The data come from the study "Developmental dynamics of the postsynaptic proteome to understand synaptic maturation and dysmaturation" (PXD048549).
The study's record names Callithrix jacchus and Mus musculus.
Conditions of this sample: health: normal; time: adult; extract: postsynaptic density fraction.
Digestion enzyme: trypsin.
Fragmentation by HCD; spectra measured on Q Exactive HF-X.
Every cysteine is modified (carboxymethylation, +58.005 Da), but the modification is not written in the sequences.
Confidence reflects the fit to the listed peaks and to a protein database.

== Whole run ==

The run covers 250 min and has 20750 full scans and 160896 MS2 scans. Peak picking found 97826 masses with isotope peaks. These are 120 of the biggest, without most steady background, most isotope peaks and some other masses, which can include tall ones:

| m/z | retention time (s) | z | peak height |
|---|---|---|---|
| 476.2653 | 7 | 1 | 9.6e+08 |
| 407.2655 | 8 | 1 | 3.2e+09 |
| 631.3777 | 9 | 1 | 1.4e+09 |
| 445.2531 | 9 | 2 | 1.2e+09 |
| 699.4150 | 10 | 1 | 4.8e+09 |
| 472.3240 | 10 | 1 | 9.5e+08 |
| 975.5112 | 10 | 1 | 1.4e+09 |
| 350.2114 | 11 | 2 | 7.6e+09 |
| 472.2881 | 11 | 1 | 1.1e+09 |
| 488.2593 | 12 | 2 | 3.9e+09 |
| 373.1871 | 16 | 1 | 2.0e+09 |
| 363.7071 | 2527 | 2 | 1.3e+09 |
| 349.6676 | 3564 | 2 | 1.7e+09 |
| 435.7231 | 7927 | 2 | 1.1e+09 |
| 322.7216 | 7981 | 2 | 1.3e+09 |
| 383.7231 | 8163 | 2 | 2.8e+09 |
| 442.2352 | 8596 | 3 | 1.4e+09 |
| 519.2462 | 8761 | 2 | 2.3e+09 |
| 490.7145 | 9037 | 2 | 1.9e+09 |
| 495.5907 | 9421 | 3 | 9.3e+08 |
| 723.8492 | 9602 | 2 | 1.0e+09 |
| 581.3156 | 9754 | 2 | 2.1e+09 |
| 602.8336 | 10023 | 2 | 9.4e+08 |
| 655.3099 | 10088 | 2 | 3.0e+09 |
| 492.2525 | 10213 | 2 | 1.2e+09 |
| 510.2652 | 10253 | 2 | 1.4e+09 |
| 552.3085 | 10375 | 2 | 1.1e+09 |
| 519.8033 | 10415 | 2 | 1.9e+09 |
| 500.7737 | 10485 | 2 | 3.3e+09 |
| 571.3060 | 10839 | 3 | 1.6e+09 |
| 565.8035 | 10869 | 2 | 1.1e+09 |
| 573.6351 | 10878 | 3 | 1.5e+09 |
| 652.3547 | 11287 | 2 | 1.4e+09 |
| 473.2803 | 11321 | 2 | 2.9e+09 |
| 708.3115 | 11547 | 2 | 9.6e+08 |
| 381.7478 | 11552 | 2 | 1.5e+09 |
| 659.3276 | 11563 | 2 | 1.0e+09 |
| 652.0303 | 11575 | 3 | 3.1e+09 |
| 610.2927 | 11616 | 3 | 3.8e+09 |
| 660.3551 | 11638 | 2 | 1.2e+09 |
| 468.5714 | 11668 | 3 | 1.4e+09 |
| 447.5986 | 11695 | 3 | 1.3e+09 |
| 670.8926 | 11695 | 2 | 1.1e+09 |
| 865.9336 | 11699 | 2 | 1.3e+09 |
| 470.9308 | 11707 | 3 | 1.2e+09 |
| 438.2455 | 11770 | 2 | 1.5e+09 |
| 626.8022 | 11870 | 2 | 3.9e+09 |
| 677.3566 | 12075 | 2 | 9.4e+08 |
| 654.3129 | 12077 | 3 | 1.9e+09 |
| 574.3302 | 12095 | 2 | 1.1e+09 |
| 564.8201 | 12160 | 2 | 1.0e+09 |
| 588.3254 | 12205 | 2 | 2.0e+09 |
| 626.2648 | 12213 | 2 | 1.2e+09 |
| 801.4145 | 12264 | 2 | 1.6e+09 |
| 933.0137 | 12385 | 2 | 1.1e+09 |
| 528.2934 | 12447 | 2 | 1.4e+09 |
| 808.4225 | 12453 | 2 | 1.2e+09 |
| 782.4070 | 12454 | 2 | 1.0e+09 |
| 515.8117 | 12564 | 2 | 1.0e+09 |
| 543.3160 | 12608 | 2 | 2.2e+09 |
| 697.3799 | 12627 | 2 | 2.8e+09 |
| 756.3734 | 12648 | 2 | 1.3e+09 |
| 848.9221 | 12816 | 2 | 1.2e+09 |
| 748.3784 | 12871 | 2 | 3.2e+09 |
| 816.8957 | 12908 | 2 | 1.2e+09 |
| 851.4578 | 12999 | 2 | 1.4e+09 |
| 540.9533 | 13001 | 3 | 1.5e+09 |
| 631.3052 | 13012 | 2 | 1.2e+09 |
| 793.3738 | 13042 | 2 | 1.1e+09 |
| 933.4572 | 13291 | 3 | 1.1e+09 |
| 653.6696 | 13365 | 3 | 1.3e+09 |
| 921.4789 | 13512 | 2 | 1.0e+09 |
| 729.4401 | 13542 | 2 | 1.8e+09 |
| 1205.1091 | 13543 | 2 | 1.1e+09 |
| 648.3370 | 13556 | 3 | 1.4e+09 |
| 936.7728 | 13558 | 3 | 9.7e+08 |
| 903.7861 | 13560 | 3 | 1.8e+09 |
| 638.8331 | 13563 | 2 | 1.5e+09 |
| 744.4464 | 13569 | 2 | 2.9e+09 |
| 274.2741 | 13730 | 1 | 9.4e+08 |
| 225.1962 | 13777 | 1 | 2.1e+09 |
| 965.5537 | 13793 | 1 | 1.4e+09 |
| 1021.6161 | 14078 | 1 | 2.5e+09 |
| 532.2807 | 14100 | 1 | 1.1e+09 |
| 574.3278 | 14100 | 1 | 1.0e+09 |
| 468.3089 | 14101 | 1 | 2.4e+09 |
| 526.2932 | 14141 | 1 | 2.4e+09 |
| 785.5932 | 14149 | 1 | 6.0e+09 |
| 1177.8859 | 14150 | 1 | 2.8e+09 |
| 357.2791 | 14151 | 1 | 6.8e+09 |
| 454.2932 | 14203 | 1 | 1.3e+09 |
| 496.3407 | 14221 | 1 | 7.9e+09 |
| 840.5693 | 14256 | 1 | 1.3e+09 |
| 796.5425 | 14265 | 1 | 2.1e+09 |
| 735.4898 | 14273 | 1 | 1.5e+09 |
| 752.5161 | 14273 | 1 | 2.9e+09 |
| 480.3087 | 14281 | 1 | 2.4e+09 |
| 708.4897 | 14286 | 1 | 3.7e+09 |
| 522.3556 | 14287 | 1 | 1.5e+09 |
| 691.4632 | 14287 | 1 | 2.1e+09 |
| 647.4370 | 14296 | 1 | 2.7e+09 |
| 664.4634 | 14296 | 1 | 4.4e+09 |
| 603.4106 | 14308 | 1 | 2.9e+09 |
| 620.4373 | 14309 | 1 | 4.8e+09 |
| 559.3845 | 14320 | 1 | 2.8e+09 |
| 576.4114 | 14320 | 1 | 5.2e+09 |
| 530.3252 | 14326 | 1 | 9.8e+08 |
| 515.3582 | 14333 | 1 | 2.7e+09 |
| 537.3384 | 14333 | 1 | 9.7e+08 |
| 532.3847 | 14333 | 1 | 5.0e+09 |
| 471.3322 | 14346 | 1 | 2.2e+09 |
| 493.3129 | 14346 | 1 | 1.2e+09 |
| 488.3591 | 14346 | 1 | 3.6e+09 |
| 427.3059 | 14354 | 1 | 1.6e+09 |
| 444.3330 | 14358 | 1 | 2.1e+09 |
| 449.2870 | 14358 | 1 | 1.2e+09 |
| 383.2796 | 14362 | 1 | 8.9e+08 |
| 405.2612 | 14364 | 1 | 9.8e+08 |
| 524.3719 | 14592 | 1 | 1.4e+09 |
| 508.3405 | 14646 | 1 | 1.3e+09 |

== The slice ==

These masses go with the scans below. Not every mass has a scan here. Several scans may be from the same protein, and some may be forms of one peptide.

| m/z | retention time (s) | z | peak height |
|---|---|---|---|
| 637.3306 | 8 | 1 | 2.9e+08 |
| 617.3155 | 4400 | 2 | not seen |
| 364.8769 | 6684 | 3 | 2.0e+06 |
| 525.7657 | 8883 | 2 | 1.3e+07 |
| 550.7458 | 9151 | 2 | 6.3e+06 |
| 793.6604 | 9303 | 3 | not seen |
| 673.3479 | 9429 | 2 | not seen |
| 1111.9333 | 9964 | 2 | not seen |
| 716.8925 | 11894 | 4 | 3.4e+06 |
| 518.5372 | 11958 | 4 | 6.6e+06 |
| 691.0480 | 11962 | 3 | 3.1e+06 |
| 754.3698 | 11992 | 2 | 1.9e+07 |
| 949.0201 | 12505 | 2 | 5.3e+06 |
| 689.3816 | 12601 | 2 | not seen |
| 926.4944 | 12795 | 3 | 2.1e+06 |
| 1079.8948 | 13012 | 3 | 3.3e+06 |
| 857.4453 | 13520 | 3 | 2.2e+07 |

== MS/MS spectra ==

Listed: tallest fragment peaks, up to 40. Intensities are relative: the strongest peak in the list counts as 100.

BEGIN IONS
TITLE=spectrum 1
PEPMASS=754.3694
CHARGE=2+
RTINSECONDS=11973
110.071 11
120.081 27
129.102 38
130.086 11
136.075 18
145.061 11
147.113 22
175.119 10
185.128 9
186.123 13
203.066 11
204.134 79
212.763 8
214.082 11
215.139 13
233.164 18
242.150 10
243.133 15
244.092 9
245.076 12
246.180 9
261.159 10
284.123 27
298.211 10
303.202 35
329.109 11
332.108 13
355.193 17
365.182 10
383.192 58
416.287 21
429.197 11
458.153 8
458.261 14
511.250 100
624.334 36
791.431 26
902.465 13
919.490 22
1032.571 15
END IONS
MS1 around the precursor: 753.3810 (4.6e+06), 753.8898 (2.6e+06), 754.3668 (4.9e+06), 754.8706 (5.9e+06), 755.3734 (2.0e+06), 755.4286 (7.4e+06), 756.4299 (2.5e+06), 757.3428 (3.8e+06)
Candidate: GSSDELQCTLLVGK (99%)
Ion assignments:
147.113	y1 +K
204.134	y2 +G
303.202	y3 +V
416.287	y4 +L
791.431	y7 +CTL
919.490	y8 +Q
1032.571	y9 +L
145.061	b2 +GS
129.102	y1-18
130.086	y1-17
186.123	y2-18
902.465	y8-17
214.082	b3-18
329.109	b4-18
458.153	b5-18
332.108	internal SDE

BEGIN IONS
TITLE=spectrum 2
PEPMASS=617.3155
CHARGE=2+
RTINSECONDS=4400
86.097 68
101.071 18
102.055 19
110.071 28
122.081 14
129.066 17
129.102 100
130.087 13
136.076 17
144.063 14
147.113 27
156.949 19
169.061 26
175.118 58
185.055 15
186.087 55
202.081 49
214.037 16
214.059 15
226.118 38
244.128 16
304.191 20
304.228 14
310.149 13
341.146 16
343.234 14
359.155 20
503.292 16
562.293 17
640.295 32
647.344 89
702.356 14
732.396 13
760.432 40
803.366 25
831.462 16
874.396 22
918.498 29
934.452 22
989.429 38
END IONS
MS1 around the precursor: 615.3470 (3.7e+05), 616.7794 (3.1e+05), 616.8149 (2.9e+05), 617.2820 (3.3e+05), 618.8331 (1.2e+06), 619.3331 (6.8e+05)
Candidate: GQESAIGSGSAIR via the M+1 peak (99%)
Ion assignments:
175.118	y1 +R
503.292	y5
647.344	y7 +GS
760.432	y8 +I
831.462	y9 +A
918.498	y10 +S
186.087	b2 +GQ
874.396	b10
169.061	b2-17
202.081	internal GSG
86.097	imm(L/I)
101.071	imm(Q)
102.055	imm(E)

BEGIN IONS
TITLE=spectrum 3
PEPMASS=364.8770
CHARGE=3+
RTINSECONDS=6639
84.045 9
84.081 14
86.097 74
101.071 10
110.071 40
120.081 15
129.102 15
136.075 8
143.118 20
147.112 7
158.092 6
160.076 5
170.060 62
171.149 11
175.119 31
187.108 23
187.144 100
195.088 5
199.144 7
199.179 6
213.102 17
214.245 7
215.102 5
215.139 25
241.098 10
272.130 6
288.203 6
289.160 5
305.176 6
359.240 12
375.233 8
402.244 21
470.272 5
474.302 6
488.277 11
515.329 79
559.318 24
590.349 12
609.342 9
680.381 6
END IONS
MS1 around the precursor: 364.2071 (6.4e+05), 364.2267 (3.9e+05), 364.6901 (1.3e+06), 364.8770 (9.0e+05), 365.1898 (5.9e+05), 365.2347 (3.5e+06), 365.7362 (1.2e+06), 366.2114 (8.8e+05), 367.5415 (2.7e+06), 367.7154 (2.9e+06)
Candidate: DVVVAPSHLR (75%)
Ion assignments:
175.119	y1 +R
288.203	y2 +L
609.342	y5 +PSH
305.176	y5^2+
680.381	y6 +A
215.102	b2 +DV
158.092	y1-17
187.108	a2
86.097	imm(L/I)
110.071	imm(H)

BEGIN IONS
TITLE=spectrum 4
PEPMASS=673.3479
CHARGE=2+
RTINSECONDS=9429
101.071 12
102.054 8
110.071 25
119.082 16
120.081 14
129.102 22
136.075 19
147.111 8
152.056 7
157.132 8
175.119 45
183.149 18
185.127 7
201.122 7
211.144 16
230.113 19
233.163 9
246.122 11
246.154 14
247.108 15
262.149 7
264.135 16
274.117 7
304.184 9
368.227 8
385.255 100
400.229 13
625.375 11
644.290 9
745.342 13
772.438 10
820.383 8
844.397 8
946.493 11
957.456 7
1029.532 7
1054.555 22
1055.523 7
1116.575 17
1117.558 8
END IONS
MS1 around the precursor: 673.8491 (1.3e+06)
Candidate: TQSEQFHLLSR (99%)
Ion assignments:
175.119	y1 +R
262.149	y2 +S
625.375	y5 +HLL
772.438	y6 +F
1029.532	y8 +EQ
1116.575	y9 +S
230.113	b2 +TQ
304.184	y5-18^2+
101.071	imm(Q)
102.054	imm(E)
110.071	imm(H)
120.081	imm(F)

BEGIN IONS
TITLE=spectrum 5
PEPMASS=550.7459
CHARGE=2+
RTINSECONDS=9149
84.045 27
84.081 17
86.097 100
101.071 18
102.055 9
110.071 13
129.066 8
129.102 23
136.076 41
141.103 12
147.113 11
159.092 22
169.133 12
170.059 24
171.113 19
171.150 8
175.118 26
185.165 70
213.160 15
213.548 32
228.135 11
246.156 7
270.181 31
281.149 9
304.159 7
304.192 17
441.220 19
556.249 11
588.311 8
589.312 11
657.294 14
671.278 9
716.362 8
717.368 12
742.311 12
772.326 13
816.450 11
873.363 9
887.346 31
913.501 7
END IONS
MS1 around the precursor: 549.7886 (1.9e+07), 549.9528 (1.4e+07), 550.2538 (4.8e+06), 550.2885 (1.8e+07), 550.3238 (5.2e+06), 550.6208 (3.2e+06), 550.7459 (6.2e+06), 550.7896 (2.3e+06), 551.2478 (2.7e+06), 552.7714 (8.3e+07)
Candidate: LNMAACTYR (98%)
Ion assignments:
175.118	y1 +R
671.278	y5
742.311	y6 +A
873.363	y7 +M
228.135	b2 +LN
86.097	imm(L/I)
136.076	imm(Y)

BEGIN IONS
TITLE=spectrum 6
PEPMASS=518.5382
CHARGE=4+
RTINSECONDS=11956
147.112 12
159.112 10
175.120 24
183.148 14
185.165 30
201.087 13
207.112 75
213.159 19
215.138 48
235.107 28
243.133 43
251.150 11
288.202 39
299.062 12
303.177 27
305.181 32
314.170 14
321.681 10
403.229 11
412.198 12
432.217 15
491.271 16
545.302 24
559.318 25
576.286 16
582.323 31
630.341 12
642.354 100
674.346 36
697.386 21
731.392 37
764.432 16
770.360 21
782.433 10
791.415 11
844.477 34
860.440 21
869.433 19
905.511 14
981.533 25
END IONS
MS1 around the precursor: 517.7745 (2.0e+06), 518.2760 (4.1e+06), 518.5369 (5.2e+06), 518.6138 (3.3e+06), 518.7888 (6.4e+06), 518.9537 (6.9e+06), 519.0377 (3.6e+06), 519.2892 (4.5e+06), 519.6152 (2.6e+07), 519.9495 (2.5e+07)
Candidate: VLAKPHQMPWQLPLEQR (90%)
Ion assignments:
175.120	y1 +R
303.177	y2 +Q
432.217	y3 +E
545.302	y4 +L
642.354	y5 +P
321.681	y5^2+
213.159	b2 +VL
185.165	a2
412.198	internal PWQ
491.271	internal KPHQ

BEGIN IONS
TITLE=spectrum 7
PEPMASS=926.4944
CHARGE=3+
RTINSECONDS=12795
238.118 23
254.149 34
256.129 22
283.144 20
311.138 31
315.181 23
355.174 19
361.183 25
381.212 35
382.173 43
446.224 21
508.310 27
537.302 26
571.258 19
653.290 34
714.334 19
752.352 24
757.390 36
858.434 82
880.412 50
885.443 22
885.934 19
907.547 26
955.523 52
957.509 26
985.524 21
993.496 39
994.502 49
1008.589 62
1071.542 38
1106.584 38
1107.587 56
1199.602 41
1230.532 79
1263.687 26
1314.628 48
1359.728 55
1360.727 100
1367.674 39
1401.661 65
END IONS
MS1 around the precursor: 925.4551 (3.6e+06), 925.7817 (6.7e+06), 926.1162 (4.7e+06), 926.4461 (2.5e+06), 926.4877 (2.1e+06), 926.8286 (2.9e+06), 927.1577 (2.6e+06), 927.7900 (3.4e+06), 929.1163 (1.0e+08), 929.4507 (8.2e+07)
Candidate: VSWKPPVLTPTGLSN[Deamidated]GANVTGYGVYAK (90%)
Ion assignments:
381.212	y3 +YAK
537.302	y5 +GV
757.390	y7 +GY
858.434	y8 +T
957.509	y9 +V
1071.542	y10 +N
1199.602	y12 +GA
1314.628	y13 +N[Deamidated]
1401.661	y14 +S
885.443	y18^2+
907.547	b8
1008.589	b9 +T
1263.687	b12 +PTG
355.174	b3-18
238.118	internal PTG-18
256.129	internal PTG
508.310	internal PPVLT

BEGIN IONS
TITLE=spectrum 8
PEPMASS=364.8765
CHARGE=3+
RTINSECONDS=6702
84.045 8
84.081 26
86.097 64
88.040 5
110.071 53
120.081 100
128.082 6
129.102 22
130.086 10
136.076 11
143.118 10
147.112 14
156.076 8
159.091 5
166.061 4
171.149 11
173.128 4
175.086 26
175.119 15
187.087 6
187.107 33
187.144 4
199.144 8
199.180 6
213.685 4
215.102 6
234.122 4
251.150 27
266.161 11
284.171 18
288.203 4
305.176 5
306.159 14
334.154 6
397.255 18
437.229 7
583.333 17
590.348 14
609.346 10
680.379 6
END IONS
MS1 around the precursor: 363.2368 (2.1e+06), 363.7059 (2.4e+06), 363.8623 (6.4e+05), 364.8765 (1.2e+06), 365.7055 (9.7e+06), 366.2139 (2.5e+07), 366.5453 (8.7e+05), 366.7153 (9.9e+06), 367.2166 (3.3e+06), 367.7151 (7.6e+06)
Candidate: DVVVAPSHLR (70%)
Ion assignments:
175.119	y1 +R
288.203	y2 +L
609.346	y5 +PSH
305.176	y5^2+
680.379	y6 +A
215.102	b2 +DV
88.040	a1
187.107	a2
86.097	imm(L/I)
110.071	imm(H)

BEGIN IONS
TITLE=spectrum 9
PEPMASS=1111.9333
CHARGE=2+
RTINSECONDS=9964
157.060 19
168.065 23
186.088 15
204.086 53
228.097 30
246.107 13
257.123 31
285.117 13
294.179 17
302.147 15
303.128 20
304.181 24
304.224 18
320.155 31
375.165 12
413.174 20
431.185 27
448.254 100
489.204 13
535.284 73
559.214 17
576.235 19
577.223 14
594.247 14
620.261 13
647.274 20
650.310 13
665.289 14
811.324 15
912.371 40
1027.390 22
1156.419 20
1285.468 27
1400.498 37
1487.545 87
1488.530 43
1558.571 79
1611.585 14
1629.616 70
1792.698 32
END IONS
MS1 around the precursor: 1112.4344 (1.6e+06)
Candidate: SSAGQYAASDEEDTCDSPGFK (99%)
Ion assignments:
294.179	y2 +FK
448.254	y4 +PG
535.284	y5 +S
650.310	y6 +D
811.324	y7 +C
912.371	y8 +T
1027.390	y9 +D
1285.468	y11 +EE
1400.498	y12 +D
1487.545	y13 +S
1558.571	y14 +A
1629.616	y15 +A
246.107	b3 +SSA
303.128	b4 +G
431.185	b5 +Q
594.247	b6 +Y
665.289	b7 +A
1611.585	y15-18
157.060	b2-18
228.097	b3-18
285.117	b4-18
413.174	b5-18
576.235	b6-18
577.223	b6-17
647.274	b7-18
186.088	internal GQ
257.123	internal AGQ
302.147	internal PGF

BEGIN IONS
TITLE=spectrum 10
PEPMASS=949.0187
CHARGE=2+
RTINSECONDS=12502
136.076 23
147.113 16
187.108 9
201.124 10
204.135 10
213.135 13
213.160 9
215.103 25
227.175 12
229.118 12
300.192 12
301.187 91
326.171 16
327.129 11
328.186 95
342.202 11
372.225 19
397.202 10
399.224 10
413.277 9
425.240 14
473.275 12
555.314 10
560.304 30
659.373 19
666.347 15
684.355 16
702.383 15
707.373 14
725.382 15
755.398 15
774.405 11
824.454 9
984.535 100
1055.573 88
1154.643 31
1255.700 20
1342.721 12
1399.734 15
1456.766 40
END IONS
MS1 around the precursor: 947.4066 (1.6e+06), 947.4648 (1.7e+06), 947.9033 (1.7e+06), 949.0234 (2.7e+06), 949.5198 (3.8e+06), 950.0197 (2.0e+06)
Candidate: VDLLGGSTVAPLDVSTAPGK (99%)
Ion assignments:
147.113	y1 +K
204.135	y2 +G
301.187	y3 +P
372.225	y4 +A
473.275	y5 +T
560.304	y6 +S
659.373	y7 +V
774.405	y8 +D
984.535	y10 +PL
1055.573	y11 +A
1154.643	y12 +V
1255.700	y13 +T
1342.721	y14 +S
1399.734	y15 +G
1456.766	y16 +G
215.103	b2 +VD
328.186	b3 +L
555.314	b6 +LGG
725.382	b8-18
824.454	b9-18
187.108	a2
300.192	a3
201.124	internal TV
227.175	internal LL
229.118	internal DL
326.171	internal PLD
342.202	internal DLL
399.224	internal DLLG
425.240	internal PLDV

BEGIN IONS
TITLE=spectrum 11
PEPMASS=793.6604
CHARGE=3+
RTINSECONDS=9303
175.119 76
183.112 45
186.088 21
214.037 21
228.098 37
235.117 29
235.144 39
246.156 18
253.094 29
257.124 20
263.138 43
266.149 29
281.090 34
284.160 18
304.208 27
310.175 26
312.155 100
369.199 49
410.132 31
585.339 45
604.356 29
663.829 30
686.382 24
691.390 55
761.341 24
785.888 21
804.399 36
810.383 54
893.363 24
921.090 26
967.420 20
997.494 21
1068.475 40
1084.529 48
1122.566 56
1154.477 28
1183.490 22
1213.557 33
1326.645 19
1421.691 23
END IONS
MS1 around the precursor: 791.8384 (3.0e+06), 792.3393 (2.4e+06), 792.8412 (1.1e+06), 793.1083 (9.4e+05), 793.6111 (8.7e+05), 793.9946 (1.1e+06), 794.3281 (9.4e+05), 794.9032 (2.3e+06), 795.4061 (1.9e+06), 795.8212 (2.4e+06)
Against scan 9, this peptide measures about 156.11 Da heavier. Shifted by that mass: that scan's y4 to 604.356 (y5 here), y5 to 691.390 (y6 here), y7 to 967.420 (y8 here), y8 to 1068.475 (y9 here), y9 to 1183.490 (y10 here).
Candidate: SSAGQYAASDEEDTCDSPGFKR (90%)
Ion assignments:
175.119	y1 +R
604.356	y5
691.390	y6 +S
967.420	y8 +CD
1068.475	y9 +T
1183.490	y10 +D
893.363	y16^2+
228.098	b3-18
257.124	internal AGQ

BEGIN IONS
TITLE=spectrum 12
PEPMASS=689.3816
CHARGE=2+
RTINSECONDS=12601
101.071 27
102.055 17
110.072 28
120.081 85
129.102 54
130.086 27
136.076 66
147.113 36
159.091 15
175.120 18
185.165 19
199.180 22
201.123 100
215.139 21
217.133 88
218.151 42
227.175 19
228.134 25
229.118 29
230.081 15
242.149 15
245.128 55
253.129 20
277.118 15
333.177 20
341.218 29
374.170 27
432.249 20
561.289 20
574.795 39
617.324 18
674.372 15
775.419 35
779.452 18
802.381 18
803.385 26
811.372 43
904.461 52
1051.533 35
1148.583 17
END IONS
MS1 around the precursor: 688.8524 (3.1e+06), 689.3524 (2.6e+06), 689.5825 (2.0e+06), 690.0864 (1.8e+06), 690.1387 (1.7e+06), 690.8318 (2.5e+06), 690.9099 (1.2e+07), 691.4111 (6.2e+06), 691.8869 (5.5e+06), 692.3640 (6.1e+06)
Candidate: VIQIIPYDFNR (35%)
Ion assignments:
175.120	y1 +R
811.372	y6
341.218	b3 +VIQ
1148.583	y9-17
574.795	y9-17^2+
185.165	a2
101.071	imm(Q)
120.081	imm(F)
136.076	imm(Y)
Likely also present: DLPFETLEVDAK (2+), giving y1 147.113, y2 218.151, b2 229.118, y3 333.177, y5 561.289, y6 674.372, y7 775.419, y8 904.461, y9 1051.533

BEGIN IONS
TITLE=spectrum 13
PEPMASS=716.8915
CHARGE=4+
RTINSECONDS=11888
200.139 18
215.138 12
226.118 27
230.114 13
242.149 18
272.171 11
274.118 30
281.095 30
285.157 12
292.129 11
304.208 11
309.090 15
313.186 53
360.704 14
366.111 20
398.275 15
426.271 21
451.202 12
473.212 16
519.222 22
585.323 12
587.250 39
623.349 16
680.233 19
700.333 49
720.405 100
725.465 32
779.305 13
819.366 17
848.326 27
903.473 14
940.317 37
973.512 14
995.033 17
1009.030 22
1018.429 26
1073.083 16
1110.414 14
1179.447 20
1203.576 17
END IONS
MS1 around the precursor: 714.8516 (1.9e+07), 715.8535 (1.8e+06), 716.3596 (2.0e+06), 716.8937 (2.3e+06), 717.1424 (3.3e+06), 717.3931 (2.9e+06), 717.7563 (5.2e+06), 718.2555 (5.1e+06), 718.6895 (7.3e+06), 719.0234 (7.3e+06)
Candidate: EYIRPLPQPGDRPEPLSAKPTFLSR (60%)
Ion assignments:
623.349	y5
720.405	y6 +P
360.704	y6^2+
973.512	b17^2+
1009.030	b18^2+ +A
1073.083	b19^2+ +K

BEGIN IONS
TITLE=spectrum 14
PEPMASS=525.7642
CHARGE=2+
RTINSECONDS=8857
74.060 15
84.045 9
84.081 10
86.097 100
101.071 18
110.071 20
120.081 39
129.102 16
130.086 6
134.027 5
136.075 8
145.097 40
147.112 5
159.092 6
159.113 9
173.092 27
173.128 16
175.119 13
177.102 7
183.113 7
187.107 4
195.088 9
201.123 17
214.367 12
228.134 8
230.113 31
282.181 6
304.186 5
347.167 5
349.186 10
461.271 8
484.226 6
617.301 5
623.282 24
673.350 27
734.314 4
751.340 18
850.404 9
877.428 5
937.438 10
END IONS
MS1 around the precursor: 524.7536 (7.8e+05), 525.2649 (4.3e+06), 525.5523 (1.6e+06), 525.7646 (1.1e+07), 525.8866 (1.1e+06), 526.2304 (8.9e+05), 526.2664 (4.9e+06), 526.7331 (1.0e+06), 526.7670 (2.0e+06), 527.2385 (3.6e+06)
Candidate: ISVQCVTSR (99%)
Ion assignments:
175.119	y1 +R
623.282	y5
751.340	y6 +Q
850.404	y7 +V
937.438	y8 +S
201.123	b2 +IS
734.314	y6-17
183.113	b2-18
282.181	b3-18
173.128	a2
74.060	imm(T)
84.045	imm(Q-17)
86.097	imm(L/I)
101.071	imm(Q)

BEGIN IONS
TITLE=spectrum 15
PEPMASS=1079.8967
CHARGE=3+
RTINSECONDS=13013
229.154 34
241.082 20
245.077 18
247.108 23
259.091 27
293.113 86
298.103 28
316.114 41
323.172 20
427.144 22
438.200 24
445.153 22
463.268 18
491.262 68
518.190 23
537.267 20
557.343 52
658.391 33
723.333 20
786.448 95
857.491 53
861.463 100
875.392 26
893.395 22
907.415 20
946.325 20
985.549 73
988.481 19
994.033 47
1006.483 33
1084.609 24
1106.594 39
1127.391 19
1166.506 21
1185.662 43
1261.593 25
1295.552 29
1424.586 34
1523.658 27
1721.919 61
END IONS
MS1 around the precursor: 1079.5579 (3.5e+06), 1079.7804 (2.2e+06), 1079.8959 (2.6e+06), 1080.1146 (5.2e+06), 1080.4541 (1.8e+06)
Candidate: EAFVEFSTLPAGPPAPPQDVTVQAGATPATIR via the M+2 peak (90%)
Ion assignments:
557.343	y5
658.391	y6 +T
786.448	y8 +GA
857.491	y9 +A
985.549	y10 +Q
1084.609	y11 +V
1185.662	y12 +T
1721.919	y17
861.463	y17^2+
994.033	y20^2+ +PPA
1106.594	y23^2+ +PAG
723.333	b6
893.395	b8-18
1006.483	b9-18
323.172	internal PPQ
438.200	internal PPQD
491.262	internal PAPPQ
537.267	internal PPQDV

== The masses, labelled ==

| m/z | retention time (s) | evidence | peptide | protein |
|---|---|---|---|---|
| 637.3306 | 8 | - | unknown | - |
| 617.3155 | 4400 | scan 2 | GQESAIGSGSAIR via the M+1 peak | RIMBP2 |
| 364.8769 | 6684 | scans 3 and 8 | DVVVAPSHLR (uncertain) | RIMBP2, if the peptide is right |
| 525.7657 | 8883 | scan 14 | ISVQCVTSR | RIMBP2 |
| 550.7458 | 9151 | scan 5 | LNMAACTYR | RIMBP2 |
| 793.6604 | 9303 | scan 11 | SSAGQYAASDEEDTCDSPGFKR | RIMBP2 |
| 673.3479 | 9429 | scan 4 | TQSEQFHLLSR | RIMBP2 |
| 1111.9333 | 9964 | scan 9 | SSAGQYAASDEEDTCDSPGFK | RIMBP2 |
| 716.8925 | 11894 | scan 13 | EYIRPLPQPGDRPEPLSAKPTFLSR (uncertain) | RIMBP2, if the peptide is right |
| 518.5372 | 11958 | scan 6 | VLAKPHQMPWQLPLEQR | RIMBP2 |
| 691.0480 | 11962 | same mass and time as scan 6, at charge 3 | VLAKPHQMPWQLPLEQR | RIMBP2 |
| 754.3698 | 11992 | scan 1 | GSSDELQCTLLVGK | RIMBP2 |
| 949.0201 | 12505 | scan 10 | VDLLGGSTVAPLDVSTAPGK | RIMBP2 |
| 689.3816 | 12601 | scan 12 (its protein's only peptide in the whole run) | VIQIIPYDFNR (only a guess) | Ptpre, if the peptide is right (rests on one peptide) |
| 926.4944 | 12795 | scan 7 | VSWKPPVLTPTGLSN[Deamidated]GANVTGYGVYAK | RIMBP2 |
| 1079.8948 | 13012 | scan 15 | EAFVEFSTLPAGPPAPPQDVTVQAGATPATIR via the M+2 peak | RIMBP2 |
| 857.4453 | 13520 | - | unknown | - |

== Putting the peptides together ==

- Scans 1, 2, 4, 5, 6, 7, 9, 10, 11, 14 and 15: 11 peptides of RIMS-binding protein 2 (RIMBP2, A0A2R8M5L9). These scans cover residues 221-231, 243-262, 278-290, 532-563, 629-645, 649-707 and 871-892 of its 1521 residues. Scans 3, 8 and 13 may belong here too.